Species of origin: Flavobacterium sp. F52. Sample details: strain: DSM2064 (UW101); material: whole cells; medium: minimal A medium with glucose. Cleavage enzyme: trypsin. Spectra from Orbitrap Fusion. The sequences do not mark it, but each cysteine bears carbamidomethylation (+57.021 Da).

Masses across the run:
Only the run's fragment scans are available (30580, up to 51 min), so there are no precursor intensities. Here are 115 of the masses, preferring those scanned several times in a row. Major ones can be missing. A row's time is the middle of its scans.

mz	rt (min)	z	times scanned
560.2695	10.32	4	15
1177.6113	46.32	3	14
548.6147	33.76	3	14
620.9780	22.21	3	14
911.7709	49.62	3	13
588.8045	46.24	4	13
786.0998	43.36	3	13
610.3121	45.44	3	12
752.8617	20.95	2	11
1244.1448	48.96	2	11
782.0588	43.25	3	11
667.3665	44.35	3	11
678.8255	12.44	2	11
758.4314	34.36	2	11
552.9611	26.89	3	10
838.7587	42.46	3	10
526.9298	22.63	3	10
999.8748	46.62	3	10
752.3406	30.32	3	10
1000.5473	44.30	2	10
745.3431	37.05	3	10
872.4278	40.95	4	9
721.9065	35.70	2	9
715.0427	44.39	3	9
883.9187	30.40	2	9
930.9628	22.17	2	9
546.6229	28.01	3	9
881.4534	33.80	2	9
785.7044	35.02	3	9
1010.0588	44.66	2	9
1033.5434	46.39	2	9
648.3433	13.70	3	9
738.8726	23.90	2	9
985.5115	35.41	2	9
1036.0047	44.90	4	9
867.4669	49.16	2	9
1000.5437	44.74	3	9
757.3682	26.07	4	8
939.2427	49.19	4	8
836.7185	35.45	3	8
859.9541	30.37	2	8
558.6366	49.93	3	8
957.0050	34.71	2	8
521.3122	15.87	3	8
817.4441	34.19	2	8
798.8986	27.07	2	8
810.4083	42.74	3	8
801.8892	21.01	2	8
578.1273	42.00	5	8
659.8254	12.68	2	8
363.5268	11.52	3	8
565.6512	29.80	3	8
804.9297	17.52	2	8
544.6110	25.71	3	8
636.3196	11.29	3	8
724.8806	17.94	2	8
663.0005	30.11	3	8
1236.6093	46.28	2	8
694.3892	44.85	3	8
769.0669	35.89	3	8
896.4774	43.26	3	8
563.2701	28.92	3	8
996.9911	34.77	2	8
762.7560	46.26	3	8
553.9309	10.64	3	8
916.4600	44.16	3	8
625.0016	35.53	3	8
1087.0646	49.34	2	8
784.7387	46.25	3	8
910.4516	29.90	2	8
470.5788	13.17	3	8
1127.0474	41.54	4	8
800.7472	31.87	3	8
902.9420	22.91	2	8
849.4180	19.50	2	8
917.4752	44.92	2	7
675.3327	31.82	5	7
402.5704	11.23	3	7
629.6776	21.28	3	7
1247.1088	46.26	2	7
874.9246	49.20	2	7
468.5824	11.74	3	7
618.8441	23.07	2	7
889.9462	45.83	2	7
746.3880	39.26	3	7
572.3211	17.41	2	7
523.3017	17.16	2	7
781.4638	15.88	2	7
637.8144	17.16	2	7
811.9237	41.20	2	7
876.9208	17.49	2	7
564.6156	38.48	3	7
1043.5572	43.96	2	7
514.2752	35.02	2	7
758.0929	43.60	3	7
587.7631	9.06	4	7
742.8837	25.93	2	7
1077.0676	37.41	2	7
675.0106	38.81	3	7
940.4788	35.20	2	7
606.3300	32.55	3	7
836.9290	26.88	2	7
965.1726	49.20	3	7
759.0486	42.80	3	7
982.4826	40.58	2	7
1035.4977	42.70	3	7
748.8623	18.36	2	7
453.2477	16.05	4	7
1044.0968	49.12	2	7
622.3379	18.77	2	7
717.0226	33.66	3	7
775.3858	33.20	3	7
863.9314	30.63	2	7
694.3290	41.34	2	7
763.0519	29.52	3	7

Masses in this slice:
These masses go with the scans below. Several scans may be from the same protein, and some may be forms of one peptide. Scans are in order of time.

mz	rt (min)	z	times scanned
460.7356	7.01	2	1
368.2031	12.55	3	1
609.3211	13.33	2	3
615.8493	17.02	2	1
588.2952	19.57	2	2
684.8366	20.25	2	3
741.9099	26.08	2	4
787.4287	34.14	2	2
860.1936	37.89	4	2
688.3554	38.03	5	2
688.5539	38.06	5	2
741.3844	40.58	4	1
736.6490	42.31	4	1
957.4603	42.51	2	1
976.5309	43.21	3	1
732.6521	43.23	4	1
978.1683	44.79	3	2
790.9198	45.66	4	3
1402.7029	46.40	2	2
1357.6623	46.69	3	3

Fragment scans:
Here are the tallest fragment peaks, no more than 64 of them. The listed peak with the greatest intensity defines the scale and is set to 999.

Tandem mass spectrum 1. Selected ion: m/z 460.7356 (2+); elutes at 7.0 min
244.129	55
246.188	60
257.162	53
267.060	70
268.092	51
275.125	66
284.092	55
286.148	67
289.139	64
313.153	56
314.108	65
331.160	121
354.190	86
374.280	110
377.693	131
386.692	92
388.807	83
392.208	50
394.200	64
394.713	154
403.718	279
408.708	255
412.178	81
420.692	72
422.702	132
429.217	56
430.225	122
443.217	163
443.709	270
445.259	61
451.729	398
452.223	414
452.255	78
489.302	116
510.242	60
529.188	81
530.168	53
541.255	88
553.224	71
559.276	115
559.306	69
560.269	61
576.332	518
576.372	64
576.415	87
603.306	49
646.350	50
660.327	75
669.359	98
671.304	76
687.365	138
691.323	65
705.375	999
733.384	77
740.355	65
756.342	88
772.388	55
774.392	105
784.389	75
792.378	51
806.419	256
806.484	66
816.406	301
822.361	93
Annotated peaks:
internal DK 244.129
internal SDK 331.160
y3+ 374.280
y7-H2O++ 394.713
y7++ 403.718
internal SDKV 430.225
precursor-H2O++ 451.729
precursor-NH3++ 452.223
y4+ 489.302
b5-H2O+ 529.188
b5-NH3+ 530.168
y5-NH3+ 559.306
y5+ 576.332
y6-H2O+ 687.365
y6+ 705.375
b7-H2O+ 756.342
y7+ 806.419
What it could be:
  NTESDKVK [near certain]

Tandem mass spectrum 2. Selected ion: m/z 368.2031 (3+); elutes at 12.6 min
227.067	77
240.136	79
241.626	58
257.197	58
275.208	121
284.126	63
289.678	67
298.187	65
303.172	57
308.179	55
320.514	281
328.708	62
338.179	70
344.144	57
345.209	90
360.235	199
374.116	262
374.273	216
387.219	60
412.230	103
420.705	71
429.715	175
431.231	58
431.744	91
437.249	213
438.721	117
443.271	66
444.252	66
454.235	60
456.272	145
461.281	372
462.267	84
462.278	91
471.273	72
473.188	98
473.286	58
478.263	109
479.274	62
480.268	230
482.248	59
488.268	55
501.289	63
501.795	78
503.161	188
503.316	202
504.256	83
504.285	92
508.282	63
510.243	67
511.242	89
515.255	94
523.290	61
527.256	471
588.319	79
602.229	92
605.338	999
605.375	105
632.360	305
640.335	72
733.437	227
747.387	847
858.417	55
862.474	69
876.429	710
Annotated peaks:
y2-H2O+ 257.197
y2+ 275.208
internal EDE 374.116
y3+ 374.273
y7-H2O++ 429.715
y7++ 438.721
internal DEEV 473.188
internal EDEE 503.161
y4+ 503.316
y5+ 632.360
y6+ 747.387
y7-H2O+ 858.417
y7+ 876.429
What it could be:
  IIEDEEVKK [near certain]
Protein: Glutamate synthase (NADH) large subunit (SAMN02927916_1754, A0ABY0LKX1, Flavobacterium anhuiense)

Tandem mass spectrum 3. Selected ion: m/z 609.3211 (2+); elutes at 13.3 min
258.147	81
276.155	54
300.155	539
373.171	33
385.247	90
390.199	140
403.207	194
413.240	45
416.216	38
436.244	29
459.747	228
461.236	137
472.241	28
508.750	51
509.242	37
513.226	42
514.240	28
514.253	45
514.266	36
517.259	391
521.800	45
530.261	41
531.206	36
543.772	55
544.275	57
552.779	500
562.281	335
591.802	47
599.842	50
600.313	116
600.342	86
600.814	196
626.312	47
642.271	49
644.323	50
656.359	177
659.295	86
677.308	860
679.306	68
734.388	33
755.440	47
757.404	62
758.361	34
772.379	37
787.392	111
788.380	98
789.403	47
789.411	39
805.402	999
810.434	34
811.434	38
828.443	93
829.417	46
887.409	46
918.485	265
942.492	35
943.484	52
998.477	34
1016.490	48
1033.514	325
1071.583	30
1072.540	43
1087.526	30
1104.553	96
Annotated peaks:
y2-H2O+ 258.147
y2+ 276.155
b3+ 300.155
y7++ 403.207
b4+ 413.240
y8++ 459.747
y10-H2O++ 543.772
y10-NH3++ 544.275
y10++ 552.779
precursor-H2O++ 600.313
precursor-NH3++ 600.814
y7-H2O+ 787.392
y7-NH3+ 788.380
y7+ 805.402
y8+ 918.485
b9+ 942.492
y10-NH3+ 1087.526
y10+ 1104.553
What it could be:
  IEGIGLMEVEK [toss-up]
Protein: Glutamate synthase (NADH) large subunit (SAMN02927916_1754, A0ABY0LKX1, Flavobacterium anhuiense), if the peptide is right

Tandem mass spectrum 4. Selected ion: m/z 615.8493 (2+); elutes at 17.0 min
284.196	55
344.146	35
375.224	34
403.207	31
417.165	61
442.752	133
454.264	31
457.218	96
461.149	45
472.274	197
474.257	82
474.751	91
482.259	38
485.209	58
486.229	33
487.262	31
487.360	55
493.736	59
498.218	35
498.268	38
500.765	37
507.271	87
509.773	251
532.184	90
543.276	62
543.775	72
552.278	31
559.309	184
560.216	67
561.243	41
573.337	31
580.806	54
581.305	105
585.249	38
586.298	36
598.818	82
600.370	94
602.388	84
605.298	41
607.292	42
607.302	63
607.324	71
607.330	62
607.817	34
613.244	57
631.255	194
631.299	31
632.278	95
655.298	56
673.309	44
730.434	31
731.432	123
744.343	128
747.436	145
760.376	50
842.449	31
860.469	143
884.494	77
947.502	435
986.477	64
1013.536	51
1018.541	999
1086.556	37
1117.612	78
Annotated peaks:
b3+ 284.196
internal EDV 344.146
internal ASEE 417.165
internal SEED 461.149
y8++ 474.257
b5-H2O+ 482.259
y4+ 487.360
y9-H2O++ 500.765
y9++ 509.773
y10++ 559.309
y5+ 602.388
precursor-NH3++ 607.330
y6+ 731.432
b7+ 744.343
y7+ 860.469
y8+ 947.502
y9+ 1018.541
y10+ 1117.612
What it could be:
  LVASEEDVIKK [near certain]
Looks chimeric with: AFEHFKPEVK (2+), giving y3+ 375.224, y4+ 472.274, y5+ 600.370, b5+ 632.278, y6+ 747.436, b6+ 760.376, y7+ 884.494, b8+ 986.477, y8+ 1013.536

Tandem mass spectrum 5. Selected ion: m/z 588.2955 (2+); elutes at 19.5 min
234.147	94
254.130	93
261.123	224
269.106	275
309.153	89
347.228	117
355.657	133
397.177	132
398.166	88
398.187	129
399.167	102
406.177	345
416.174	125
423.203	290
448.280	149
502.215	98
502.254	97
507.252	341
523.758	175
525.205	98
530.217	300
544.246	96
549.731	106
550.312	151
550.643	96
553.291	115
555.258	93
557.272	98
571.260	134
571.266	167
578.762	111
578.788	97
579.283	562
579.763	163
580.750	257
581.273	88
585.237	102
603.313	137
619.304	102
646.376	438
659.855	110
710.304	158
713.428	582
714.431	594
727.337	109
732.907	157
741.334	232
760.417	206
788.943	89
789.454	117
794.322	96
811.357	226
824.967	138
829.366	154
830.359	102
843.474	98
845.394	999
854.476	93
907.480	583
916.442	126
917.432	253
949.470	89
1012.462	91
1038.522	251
Annotated peaks:
y2+ 234.147
b2+ 269.106
y3+ 347.228
b6-H2O++ 355.657
b3-H2O+ 398.166
b7-H2O++ 406.177
b3+ 416.174
y4+ 448.280
b4+ 530.217
y6+ 646.376
b6-H2O+ 710.304
y7+ 760.417
b7-H2O+ 811.357
b7+ 829.366
y8+ 907.480
b9-NH3+ 1012.462
y9+ 1038.522
What it could be:
  HMFNPTTISK [near certain]
Protein: Glutamate synthase (NADH) large subunit (SAMN02927916_1754, A0ABY0LKX1, Flavobacterium anhuiense)

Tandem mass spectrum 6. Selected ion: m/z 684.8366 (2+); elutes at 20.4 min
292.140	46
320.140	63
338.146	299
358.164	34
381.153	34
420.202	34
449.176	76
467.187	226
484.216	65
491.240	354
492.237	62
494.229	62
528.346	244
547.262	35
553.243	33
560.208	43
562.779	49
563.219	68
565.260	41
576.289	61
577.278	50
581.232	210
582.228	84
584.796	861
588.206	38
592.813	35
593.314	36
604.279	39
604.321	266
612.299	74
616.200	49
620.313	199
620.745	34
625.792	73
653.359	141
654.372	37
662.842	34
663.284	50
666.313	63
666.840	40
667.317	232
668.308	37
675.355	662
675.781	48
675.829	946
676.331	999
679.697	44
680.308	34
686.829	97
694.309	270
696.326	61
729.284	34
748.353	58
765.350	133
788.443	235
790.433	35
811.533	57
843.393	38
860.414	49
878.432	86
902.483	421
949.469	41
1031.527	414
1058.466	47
Annotated peaks:
b3+ 338.146
internal HEN 381.153
y3+ 420.202
b4-H2O+ 449.176
b4+ 467.187
y4+ 491.240
b5-H2O+ 563.219
y10-NH3++ 576.289
b5+ 581.232
y10++ 584.796
y5+ 604.321
y11++ 620.313
a6+ 666.313
y6+ 675.355
precursor-H2O++ 675.829
precursor-NH3++ 676.331
b6+ 694.309
b7+ 765.350
y7+ 788.443
b8-H2O+ 860.414
b8+ 878.432
y8+ 902.483
b9+ 949.469
y9+ 1031.527
What it could be:
  EAHENLAIAMNR [near certain]
Protein: Glutamate synthase (NADH) large subunit (SAMN02927916_1754, A0ABY0LKX1, Flavobacterium anhuiense)

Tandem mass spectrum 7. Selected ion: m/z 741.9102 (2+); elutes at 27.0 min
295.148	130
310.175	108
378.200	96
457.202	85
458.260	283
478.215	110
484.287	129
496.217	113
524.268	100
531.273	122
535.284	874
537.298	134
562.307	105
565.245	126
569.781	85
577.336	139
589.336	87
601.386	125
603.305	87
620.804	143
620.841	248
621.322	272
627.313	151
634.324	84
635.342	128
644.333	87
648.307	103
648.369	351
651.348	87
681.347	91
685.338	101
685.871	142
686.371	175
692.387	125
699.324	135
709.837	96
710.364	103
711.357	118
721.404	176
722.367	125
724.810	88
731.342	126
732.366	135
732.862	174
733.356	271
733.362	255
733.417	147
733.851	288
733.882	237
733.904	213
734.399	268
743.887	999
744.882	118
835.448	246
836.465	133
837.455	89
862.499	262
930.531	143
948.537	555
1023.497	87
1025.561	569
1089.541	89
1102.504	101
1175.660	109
Annotated peaks:
y2+ 310.175
internal YTI 378.200
b4+ 458.260
y4+ 535.284
y9++ 577.336
b5-H2O+ 603.305
b5+ 621.322
y5+ 648.369
b6+ 722.367
b7+ 835.448
y7+ 862.499
b8-H2O+ 930.531
b8+ 948.537
y8+ 1025.561
What it could be:
  ITDKYTIIPQYK [near certain]

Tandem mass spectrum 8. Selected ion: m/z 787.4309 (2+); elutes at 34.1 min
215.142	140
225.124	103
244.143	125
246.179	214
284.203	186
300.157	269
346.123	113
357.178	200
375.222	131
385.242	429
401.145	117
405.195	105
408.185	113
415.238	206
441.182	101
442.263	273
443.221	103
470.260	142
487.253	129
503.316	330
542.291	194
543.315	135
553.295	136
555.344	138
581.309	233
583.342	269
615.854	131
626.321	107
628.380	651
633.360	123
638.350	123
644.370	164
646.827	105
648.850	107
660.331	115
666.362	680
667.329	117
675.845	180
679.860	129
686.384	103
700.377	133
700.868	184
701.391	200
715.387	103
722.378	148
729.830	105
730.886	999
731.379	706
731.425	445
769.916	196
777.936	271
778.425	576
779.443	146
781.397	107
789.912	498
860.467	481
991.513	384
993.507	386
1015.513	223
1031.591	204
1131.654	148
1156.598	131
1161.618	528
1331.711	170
Annotated peaks:
a2+ 215.142
b2-H2O+ 225.124
y2+ 246.179
b3+ 300.157
internal EGIG 357.178
y3+ 375.222
internal IGLM 415.238
a5+ 442.263
b5+ 470.260
y8-H2O++ 487.253
y4+ 503.316
a6+ 555.344
y10++ 581.309
b6+ 583.342
y12++ 666.362
y13-NH3++ 722.378
y13++ 730.886
y6+ 731.425
precursor-H2O++ 778.425
y7+ 860.467
y8+ 991.513
y10+ 1161.618
y12+ 1331.711
What it could be:
  IEGIGLMEVEKEVK [very likely]
Protein: Glutamate synthase (NADH) large subunit (SAMN02927916_1754, A0ABY0LKX1, Flavobacterium anhuiense)

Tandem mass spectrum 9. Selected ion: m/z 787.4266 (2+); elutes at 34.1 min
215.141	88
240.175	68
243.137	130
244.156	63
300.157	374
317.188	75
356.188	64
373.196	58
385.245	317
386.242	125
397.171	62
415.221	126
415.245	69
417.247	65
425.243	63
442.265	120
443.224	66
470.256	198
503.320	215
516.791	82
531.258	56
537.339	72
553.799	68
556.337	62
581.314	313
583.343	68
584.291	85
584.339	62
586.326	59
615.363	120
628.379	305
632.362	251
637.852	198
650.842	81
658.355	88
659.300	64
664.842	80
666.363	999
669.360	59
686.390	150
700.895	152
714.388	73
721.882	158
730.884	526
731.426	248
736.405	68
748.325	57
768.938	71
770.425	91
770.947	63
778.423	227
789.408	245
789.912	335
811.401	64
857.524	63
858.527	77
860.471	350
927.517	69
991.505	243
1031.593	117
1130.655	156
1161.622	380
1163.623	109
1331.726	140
Same precursor as scan 8 and at about the same time. Shared peaks include scan 8's y6+, y7+, y8+, y10+, y10++, y12+, y12++ and y13++.
Annotated peaks:
a2+ 215.141
b2+ 243.137
b3+ 300.157
a5+ 442.265
b5+ 470.256
y4+ 503.320
y10++ 581.314
b6+ 583.343
y5+ 632.362
y11++ 637.852
b12++ 664.842
y12++ 666.363
a7+ 686.390
b7+ 714.388
y13-H2O++ 721.882
y13++ 730.884
y6+ 731.426
precursor-H2O++ 778.423
y7+ 860.471
y8+ 991.505
y10+ 1161.622
y12+ 1331.726
What it could be:
  IEGIGLMEVEKEVK [near certain]
Protein: Glutamate synthase (NADH) large subunit (SAMN02927916_1754, A0ABY0LKX1, Flavobacterium anhuiense)

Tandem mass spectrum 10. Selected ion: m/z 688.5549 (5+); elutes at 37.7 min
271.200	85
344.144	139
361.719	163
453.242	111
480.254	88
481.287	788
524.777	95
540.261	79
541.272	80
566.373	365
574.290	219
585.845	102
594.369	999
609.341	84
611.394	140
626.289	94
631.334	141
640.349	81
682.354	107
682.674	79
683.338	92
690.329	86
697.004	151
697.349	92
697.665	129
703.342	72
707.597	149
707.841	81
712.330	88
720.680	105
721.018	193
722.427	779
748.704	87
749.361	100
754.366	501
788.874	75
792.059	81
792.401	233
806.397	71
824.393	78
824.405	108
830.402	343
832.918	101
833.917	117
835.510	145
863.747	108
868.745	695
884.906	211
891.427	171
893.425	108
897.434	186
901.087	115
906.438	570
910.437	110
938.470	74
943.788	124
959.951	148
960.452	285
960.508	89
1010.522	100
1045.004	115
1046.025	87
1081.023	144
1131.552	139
Annotated peaks:
internal LDD 344.144
b6++ 361.719
internal PNIQ 453.242
b4+ 481.287
b9-NH3++ 524.777
y4+ 541.272
a5+ 566.373
y9++ 574.290
b5+ 594.369
y17+++ 697.004
y18+++ 720.680
y18+++ M+1 721.018
b6+ 722.427
y19+++ 754.366
y20+++ 792.059
y21+++ 830.402
y13++ 833.917
b7+ 835.510
y22+++ 868.745
y14++ 891.427
y7+ 897.434
y23+++ 906.438
y15++ 959.951
y15++ M+1 960.452
y8+ 1010.522
y17++ 1045.004
b19-H2O++ 1081.023
What it could be:
  IRPNIQLDDITAGIHN[Deamidated]NYELHLEQVEQHK [likely]
  IRPNIQLDDITAGIHNN[Deamidated]YELHLEQVEQHK [long shot]
Positional isomers that this scan does not fully resolve.

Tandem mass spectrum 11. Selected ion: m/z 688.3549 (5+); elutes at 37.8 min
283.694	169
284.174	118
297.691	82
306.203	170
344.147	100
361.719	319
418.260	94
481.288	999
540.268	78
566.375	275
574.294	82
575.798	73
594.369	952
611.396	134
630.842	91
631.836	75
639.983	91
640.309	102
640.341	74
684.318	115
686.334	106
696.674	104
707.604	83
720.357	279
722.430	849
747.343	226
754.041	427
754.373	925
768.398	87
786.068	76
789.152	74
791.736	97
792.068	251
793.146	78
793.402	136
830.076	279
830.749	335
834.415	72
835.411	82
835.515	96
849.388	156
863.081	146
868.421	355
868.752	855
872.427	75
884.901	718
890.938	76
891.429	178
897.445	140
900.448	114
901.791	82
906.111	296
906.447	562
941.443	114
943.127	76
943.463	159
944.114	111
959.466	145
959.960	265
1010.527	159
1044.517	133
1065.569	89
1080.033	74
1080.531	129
Annotated peaks:
y2+ 284.174
b5++ 297.691
internal LDD 344.147
b6++ 361.719
b7++ 418.260
b4+ 481.288
a5+ 566.375
y9++ 574.294
b5+ 594.369
y10++ 630.842
b11-NH3++ 631.836
y15+++ 639.983
y5+ 640.341
y17+++ 696.674
y18+++ 720.357
b6+ 722.430
y19+++ 754.041
y19+++ M+1 754.373
y6+ 768.398
y20+++ 791.736
y20+++ M+1 792.068
y21+++ 830.076
b7+ 835.515
y22+++ 868.421
y22+++ M+1 868.752
y14++ 890.938
y7+ 897.445
y23+++ 906.111
y23+++ M+1 906.447
y15++ 959.466
y15++ M+1 959.960
y8+ 1010.527
y17++ 1044.517
b9+ 1065.569
y18++ 1080.033
y18++ M+1 1080.531
What it could be:
  IRPNIQLDDITAGIHNNYELHLEQVEQHK [near certain]

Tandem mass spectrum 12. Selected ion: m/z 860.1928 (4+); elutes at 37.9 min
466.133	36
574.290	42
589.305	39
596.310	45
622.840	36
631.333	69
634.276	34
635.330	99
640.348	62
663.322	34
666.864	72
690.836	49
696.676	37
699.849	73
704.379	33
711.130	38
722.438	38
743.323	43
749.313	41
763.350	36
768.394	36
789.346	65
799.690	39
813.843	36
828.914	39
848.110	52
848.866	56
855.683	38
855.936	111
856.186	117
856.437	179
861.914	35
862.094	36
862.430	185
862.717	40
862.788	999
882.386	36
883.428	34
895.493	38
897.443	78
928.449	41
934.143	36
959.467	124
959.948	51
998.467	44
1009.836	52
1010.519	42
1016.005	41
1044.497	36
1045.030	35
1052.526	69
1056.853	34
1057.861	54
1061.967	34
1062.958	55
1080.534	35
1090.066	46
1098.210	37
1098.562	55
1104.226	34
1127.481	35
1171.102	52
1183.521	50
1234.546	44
The same neutral mass as scan 11, at another charge and at about the same time. Shared peaks include scan 11's y5+, y6+, y7+, y8+, y9++, y15++, y17++ and y17+++.
Annotated peaks:
y9++ 574.290
b11-H2O++ 631.333
y5+ 640.348
b12-H2O++ 666.864
y17+++ 696.676
b13++ 704.379
b6+ 722.438
y6+ 768.394
precursor-H2O++++ 855.683
precursor-NH3++++ 855.936
precursor-NH3++++ M+1 856.186
precursor-NH3++++ M+2 856.437
y7+ 897.443
y15++ 959.467
y8+ 1010.519
y16++ 1016.005
y17++ 1044.497
y27+++ 1056.853
b19-H2O++ 1080.534
What it could be:
  IRPNIQLDDITAGIHNNYELHLEQVEQHK [very likely]

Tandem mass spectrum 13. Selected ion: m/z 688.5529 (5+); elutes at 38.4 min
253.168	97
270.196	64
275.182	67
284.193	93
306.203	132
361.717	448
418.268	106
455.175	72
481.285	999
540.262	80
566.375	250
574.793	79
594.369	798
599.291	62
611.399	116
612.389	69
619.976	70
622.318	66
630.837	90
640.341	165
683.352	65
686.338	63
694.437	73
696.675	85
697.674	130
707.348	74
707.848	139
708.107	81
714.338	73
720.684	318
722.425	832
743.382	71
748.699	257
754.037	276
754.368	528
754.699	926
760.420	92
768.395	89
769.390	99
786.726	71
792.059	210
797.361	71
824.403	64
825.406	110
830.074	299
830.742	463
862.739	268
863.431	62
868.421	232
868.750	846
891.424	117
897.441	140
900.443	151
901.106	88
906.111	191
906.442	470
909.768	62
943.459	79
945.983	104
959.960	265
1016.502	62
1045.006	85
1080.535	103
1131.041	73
Against scan 12, the neutral mass is about 0.99 Da heavier. Shared peaks include that scan's b6+, y5+, y6+ and y7+. Moved by the same mass, divided by the ion's charge: scan 12's y15++ to 959.960, y16++ to 1016.502, y17++ to 1045.006.
Annotated peaks:
b2-NH3+ 253.168
b2+ 270.196
b6++ 361.717
b7++ 418.268
b4+ 481.285
a5+ 566.375
b5+ 594.369
y10-NH3++ 622.318
y10++ 630.837
y5+ 640.341
a6+ 694.437
y18+++ 720.684
b6+ 722.425
y19+++ 754.368
y19+++ M+1 754.699
y6+ 768.395
y20+++ 792.059
y13-NH3++ 825.406
y22+++ 868.750
y14++ 891.424
y7+ 897.441
y23+++ 906.442
y15++ 959.960
y16++ 1016.502
y17++ 1045.006
y18++ 1080.535
y19++ 1131.041
What it could be:
  IRPNIQLDDITAGIHN[Deamidated]NYELHLEQVEQHK [toss-up]
  IRPNIQLDDITAGIHNN[Deamidated]YELHLEQVEQHK [long shot]
Positional isomers that this scan does not fully resolve.

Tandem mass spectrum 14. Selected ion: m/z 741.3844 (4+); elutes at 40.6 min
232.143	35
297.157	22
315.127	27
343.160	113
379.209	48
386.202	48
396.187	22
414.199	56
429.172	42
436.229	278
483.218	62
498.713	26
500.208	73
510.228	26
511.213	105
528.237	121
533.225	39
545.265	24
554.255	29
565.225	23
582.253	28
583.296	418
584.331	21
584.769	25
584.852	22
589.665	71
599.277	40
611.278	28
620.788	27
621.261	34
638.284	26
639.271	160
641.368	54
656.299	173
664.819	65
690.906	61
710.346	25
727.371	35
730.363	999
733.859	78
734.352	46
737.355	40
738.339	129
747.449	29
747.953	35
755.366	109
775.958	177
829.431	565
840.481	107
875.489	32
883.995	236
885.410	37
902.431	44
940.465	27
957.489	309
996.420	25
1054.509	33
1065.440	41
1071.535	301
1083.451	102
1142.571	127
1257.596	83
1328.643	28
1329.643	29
Annotated peaks: none
What it could be: none found

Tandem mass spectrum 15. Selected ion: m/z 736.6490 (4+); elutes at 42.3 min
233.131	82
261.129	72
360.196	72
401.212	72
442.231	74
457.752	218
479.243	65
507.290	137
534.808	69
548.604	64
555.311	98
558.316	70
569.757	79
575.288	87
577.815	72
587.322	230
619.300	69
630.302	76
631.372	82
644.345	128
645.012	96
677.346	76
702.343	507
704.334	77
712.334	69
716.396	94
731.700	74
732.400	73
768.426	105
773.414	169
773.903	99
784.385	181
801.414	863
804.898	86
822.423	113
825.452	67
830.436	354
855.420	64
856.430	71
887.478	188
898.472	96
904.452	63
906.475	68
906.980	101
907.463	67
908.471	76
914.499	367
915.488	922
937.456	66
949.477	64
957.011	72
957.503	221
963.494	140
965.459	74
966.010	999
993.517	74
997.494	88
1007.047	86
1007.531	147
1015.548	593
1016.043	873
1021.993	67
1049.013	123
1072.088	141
Annotated peaks:
a2+ 233.131
b2+ 261.129
b3+ 360.196
internal VNID 442.231
b5+ 587.322
y5+ 631.372
y17+++ 644.345
b6+ 702.343
y12++ 716.396
precursor-NH3++++ 732.400
y13++ 773.414
b7-NH3+ 784.385
b7+ 801.414
y14++ 830.436
y16-H2O++ 906.475
y16-NH3++ 906.980
b8+ 914.499
y16++ 915.488
y17-H2O++ 957.011
y8-NH3+ 957.503
y17++ 966.010
y18++ 1015.548
y18++ M+1 1016.043
y19++ 1072.088
What it could be:
  M[Oxidation]LVNIDVLVTGLNNTLDKNTQENLKK [very likely]

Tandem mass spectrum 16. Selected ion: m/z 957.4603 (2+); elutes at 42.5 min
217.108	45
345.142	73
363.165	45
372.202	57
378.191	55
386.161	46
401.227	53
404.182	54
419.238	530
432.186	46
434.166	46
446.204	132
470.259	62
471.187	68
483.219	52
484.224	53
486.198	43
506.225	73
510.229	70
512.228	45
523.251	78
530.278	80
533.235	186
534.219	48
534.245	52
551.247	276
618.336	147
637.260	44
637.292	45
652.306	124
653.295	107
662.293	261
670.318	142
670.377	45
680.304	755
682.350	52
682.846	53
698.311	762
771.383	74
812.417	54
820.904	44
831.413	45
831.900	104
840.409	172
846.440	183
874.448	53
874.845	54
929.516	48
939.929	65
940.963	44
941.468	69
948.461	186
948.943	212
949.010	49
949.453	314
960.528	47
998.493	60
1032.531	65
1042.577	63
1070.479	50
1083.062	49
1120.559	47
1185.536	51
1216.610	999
Annotated peaks:
internal NTF 363.165
y3-H2O+ 401.227
y3+ 419.238
b4-H2O+ 432.186
internal PSWD 486.198
a5+ 523.251
y4-NH3+ 530.278
b5-H2O+ 533.235
b5-NH3+ 534.219
b5+ 551.247
y5+ 618.336
a6+ 670.318
b6-H2O+ 680.304
y11++ 682.350
y11++ M+1 682.846
b6+ 698.311
y14-H2O++ 831.413
y14-NH3++ 831.900
y14++ 840.409
y7+ 846.440
precursor-H2O++ 948.461
precursor-NH3++ 948.943
y8+ 1032.531
y10+ 1216.610
What it could be:
  FSTNTFPSWDLAQPFR [very likely]
Protein: Glutamate synthase (NADH) large subunit (SAMN02927916_1754, A0ABY0LKX1, Flavobacterium anhuiense)

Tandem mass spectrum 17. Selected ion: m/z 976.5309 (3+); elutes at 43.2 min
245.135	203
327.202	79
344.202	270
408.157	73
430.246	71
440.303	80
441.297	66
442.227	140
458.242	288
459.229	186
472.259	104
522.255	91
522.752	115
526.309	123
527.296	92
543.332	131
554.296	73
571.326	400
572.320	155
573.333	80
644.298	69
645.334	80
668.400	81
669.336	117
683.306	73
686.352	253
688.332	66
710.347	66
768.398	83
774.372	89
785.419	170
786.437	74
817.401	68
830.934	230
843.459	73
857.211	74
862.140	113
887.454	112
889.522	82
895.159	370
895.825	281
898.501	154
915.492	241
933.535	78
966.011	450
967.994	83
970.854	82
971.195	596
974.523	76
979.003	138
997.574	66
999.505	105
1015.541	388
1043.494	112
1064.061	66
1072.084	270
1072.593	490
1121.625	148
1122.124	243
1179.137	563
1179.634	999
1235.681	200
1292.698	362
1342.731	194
Relative to scan 15, the neutral mass is about 16.00 Da lighter. The peaks in common include that scan's y16++, y17++, y18++ and y19++. Moved by the same mass: that scan's b2+ to 245.135, b3+ to 344.202, b5+ to 571.326, b6+ to 686.352, b7+ to 785.419.
Annotated peaks:
b2+ 245.135
internal LVN 327.202
b3+ 344.202
a4+ 430.246
internal VNID 442.227
b4+ 458.242
a5+ 543.332
b5-NH3+ 554.296
b5+ 571.326
b6-NH3+ 669.336
b6+ 686.352
b7-NH3+ 768.398
b7+ 785.419
y7-NH3+ 843.459
y23+++ 862.140
y24+++ 895.159
b8+ 898.501
y16++ 915.492
y17++ 966.011
precursor-NH3+++ 970.854
y8+ 974.523
b9+ 997.574
y18++ 1015.541
y19++ 1072.084
y19++ M+1 1072.593
y20++ 1121.625
y20++ M+1 1122.124
y21++ 1179.137
y21++ M+1 1179.634
y22++ 1235.681
y23++ 1292.698
What it could be:
  MLVNIDVLVTGLNNTLDKNTQENLKK [very likely]

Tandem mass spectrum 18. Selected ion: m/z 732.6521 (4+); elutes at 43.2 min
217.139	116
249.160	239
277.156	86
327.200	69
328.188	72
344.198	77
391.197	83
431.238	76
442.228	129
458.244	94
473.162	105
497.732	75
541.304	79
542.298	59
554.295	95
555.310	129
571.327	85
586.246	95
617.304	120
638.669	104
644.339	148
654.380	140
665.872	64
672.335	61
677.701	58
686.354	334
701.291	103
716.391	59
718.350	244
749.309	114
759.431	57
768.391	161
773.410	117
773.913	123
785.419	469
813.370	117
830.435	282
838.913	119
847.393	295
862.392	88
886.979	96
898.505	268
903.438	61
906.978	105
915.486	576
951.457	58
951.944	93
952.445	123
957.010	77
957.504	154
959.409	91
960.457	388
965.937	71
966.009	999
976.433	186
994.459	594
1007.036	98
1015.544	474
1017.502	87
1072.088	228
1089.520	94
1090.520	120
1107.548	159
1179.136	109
Same neutral mass as scan 17, in a different charge state and at about the same time. Recurring here: that scan's b6+, b7+, b8+, y16++, y17++, y18++, y19++ and y21++.
Annotated peaks:
a2+ 217.139
internal LVN 327.200
internal IDV 328.188
b3+ 344.198
internal VNID 442.228
b4+ 458.244
b5-NH3+ 554.295
b5+ 571.327
y17+++ 644.339
y11++ 665.872
b6+ 686.354
y12++ 716.391
y6+ 759.431
b7-NH3+ 768.391
y13++ 773.410
y13++ M+1 773.913
b7+ 785.419
y14++ 830.435
y15++ 886.979
b8+ 898.505
y16-NH3++ 906.978
y16++ 915.486
y17-H2O++ 957.010
y8-NH3+ 957.504
y17++ 966.009
y18-NH3++ 1007.036
y18++ 1015.544
y19++ 1072.088
y21++ 1179.136
What it could be:
  MLVNIDVLVTGLNNTLDKNTQENLKK [near certain]
Looks chimeric with: YINENDINLIFETADHFK (3+), giving b2+ 277.156, b3+ 391.197, y3+ 431.238, y5+ 617.304, y6+ 718.350, b6+ 749.309, y7+ 847.393, b7+ 862.392, b8+ 976.433, y8+ 994.459, b9+ 1089.520, y9+ 1107.548

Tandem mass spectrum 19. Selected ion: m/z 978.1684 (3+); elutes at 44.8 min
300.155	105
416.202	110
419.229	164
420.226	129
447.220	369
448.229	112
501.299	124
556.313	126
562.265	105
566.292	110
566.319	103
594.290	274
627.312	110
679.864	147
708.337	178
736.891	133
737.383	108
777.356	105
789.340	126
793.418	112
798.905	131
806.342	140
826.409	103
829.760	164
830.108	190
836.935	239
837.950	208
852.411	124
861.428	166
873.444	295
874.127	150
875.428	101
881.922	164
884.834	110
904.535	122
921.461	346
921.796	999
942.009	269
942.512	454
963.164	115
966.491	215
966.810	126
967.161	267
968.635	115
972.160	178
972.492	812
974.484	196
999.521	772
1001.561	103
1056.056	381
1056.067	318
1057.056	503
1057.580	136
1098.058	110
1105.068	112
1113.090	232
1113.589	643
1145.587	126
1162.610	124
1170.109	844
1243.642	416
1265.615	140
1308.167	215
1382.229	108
Annotated peaks:
a4+ 419.229
b4+ 447.220
y9-H2O++ 556.313
a5+ 566.292
b5+ 594.290
internal PWTEI 627.312
b6+ 708.337
y12++ 736.891
y13++ 793.418
y14++ 836.935
y23+++ 921.461
y23+++ M+1 921.796
y16++ 942.009
y16++ M+1 942.512
precursor-H2O+++ 972.160
precursor-NH3+++ 972.492
y17++ 999.521
y18++ 1056.067
y19++ 1113.090
y20++ 1170.109
y21++ 1243.642
y22++ 1308.167
What it could be:
  GLFEFNNLDPISIDEVEPWTEIVKK [very likely]
Protein: Glutamate synthase (NADH) large subunit (SAMN02927916_1754, A0ABY0LKX1, Flavobacterium anhuiense)

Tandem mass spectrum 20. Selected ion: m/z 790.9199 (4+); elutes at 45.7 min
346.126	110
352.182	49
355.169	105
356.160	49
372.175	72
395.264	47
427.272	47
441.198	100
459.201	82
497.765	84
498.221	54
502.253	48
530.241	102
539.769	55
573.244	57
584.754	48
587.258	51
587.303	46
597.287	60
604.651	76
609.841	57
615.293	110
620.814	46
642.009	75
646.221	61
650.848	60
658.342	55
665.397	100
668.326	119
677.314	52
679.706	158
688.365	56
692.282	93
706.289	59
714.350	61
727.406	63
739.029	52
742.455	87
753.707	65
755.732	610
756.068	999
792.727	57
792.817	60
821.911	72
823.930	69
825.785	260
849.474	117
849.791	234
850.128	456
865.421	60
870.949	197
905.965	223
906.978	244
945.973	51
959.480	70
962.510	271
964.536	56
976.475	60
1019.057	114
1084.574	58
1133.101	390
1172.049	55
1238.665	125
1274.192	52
Annotated peaks:
internal SEE 346.126
internal EEL 372.175
internal LAPI 395.264
a6+ 587.303
b6-H2O+ 597.287
b6+ 615.293
y16+++ 642.009
y11++ 665.397
b7-H2O+ 668.326
y17+++ 679.706
y6+ 742.455
y19+++ 755.732
y19+++ M+1 756.068
y21+++ 825.785
y22+++ 849.474
y15++ 905.965
y16++ 962.510
y17++ 1019.057
y18++ 1084.574
y19++ 1133.101
What it could be:
  GVSEELAPIPMLLACSYIHHSLNILQVR [very likely]
Protein: Glutamate synthase (NADH) large subunit (SAMN02927916_1754, A0ABY0LKX1, Flavobacterium anhuiense)

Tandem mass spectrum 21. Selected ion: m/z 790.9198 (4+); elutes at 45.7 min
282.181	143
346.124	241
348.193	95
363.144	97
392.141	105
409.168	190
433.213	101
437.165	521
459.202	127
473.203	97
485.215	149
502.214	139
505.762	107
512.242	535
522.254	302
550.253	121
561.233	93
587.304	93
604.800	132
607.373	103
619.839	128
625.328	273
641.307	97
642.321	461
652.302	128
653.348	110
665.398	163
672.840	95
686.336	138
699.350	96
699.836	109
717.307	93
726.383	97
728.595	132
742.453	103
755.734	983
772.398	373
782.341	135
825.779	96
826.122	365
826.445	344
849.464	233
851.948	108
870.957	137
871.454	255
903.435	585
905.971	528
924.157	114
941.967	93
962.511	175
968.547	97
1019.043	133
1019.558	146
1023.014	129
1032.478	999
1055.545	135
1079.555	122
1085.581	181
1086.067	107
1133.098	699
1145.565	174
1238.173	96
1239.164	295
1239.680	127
Same precursor as scan 20 and at about the same time. The peaks in common include scan 20's y11++, y15++, y16++, y17++, y19++, y19+++, y21+++ and y22+++.
Annotated peaks:
internal LAP 282.181
internal SEE 346.124
b5+ 502.214
y11++ 665.398
b7+ 686.336
y6+ 742.453
y19+++ 755.734
y21+++ 825.779
y22+++ 849.464
y15++ 905.971
y16++ 962.511
y17++ 1019.043
y19++ 1133.098
y21++ 1238.173
What it could be:
  GVSEELAPIPMLLACSYIHHSLNILQVR [very likely]
Protein: Glutamate synthase (NADH) large subunit (SAMN02927916_1754, A0ABY0LKX1, Flavobacterium anhuiense)
Looks chimeric with: SSDFIEMFLSSYR (2+), giving b4+ 437.165, y4+ 512.242, b5+ 550.253, y5+ 625.328, y6+ 772.398, y7+ 903.435, y8+ 1032.478, y9+ 1145.565

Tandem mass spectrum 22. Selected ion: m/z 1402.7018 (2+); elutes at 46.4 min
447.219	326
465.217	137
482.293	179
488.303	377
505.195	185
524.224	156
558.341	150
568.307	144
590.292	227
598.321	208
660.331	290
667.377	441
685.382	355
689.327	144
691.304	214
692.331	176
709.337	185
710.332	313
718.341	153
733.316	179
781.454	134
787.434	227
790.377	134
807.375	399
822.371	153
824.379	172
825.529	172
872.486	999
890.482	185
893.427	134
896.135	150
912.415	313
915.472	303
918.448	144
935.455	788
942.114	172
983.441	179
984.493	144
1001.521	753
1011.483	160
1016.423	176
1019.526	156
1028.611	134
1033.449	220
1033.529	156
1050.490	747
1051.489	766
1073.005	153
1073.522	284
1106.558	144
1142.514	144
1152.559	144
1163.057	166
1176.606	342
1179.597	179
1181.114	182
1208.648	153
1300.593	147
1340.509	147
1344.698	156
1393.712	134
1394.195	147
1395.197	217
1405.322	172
Annotated peaks:
b4+ 447.219
y4+ 488.303
b6-NH3+ 691.304
b7+ 822.371
y7+ 872.486
b8+ 935.455
y8-NH3+ 984.493
y8+ 1001.521
b9-NH3+ 1033.449
b9+ 1050.490
b9+ M+1 1051.489
y20++ 1179.597
What it could be:
  GLFEFNNLDPISIDEVEPWTEIVK [very likely]
Protein: Glutamate synthase (NADH) large subunit (SAMN02927916_1754, A0ABY0LKX1, Flavobacterium anhuiense)

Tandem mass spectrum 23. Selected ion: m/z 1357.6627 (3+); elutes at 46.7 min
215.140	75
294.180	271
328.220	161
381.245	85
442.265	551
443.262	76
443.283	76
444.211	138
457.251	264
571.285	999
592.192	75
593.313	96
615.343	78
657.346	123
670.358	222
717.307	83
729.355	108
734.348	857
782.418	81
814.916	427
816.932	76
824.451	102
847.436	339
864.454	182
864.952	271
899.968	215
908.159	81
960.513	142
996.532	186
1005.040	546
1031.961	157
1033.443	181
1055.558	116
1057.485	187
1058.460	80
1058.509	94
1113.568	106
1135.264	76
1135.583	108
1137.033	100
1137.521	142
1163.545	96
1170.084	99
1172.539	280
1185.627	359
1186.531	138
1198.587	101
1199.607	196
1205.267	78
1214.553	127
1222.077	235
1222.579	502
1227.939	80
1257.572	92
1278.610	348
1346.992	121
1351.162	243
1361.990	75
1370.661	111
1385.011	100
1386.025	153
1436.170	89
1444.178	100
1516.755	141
Annotated peaks:
b2+ 215.140
y2+ 294.180
b3+ 328.220
internal PLAV 381.245
b4+ 442.265
y3+ 457.251
y4+ 571.285
y9++ 593.313
internal PQLLY 615.343
y10++ 657.346
b6+ 670.358
y5+ 734.348
y13++ 814.916
y6+ 847.436
y14++ 864.454
y14++ M+1 864.952
y15++ 899.968
y7+ 960.513
y17-NH3++ 996.532
y17++ 1005.040
y18++ 1055.558
b11+ 1057.485
y20++ 1170.084
y9+ 1185.627
b12+ 1186.531
y21++ 1198.587
b13+ 1257.572
y24++ 1351.162
b14+ 1370.661
What it could be:
  TIINPMGSDGAEAISSMGNDTPLAVLSDQPQLLYNYFK [near certain]
Protein: Glutamate synthase (NADH) large subunit (SAMN02927916_1754, A0ABY0LKX1, Flavobacterium anhuiense)

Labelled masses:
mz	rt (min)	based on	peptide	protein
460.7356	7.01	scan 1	NTESDKVK	-
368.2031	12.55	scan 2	IIEDEEVKK	Glutamate synthase (NADH) large subunit (A0ABY0LKX1)
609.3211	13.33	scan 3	IEGIGLMEVEK (uncertain)	Glutamate synthase (NADH) large subunit (A0ABY0LKX1), if the peptide is right
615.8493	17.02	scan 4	LVASEEDVIKK	-
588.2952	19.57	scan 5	HMFNPTTISK	Glutamate synthase (NADH) large subunit (A0ABY0LKX1)
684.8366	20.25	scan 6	EAHENLAIAMNR	Glutamate synthase (NADH) large subunit (A0ABY0LKX1)
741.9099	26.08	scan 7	ITDKYTIIPQYK	-
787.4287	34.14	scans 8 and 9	IEGIGLMEVEKEVK	Glutamate synthase (NADH) large subunit (A0ABY0LKX1)
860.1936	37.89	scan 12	IRPNIQLDDITAGIHNNYELHLEQVEQHK	-
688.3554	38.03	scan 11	IRPNIQLDDITAGIHNNYELHLEQVEQHK	-
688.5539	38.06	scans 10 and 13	IRPNIQLDDITAGIHN[Deamidated]NYELHLEQVEQHK (site uncertain)	-
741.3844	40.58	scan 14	unknown	-
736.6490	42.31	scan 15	M[Oxidation]LVNIDVLVTGLNNTLDKNTQENLKK	-
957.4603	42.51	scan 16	FSTNTFPSWDLAQPFR	Glutamate synthase (NADH) large subunit (A0ABY0LKX1)
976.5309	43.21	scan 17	MLVNIDVLVTGLNNTLDKNTQENLKK	-
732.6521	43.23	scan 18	MLVNIDVLVTGLNNTLDKNTQENLKK	-
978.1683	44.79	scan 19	GLFEFNNLDPISIDEVEPWTEIVKK	Glutamate synthase (NADH) large subunit (A0ABY0LKX1)
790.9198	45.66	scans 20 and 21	GVSEELAPIPMLLACSYIHHSLNILQVR	Glutamate synthase (NADH) large subunit (A0ABY0LKX1)
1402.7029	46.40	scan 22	GLFEFNNLDPISIDEVEPWTEIVK	Glutamate synthase (NADH) large subunit (A0ABY0LKX1)
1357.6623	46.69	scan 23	TIINPMGSDGAEAISSMGNDTPLAVLSDQPQLLYNYFK	Glutamate synthase (NADH) large subunit (A0ABY0LKX1)

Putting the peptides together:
- Scans 2, 5, 6, 8, 9, 16, 19, 20, 21, 22 and 23: 9 peptides of Glutamate synthase (NADH) large subunit (SAMN02927916_1754, A0ABY0LKX1, Flavobacterium anhuiense). These scans cover residues 253-268, 442-450, 502-539, 651-678, 787-800, 833-842, 874-898 and 912-923 of its 1529 residues. Scan 3 may belong here too.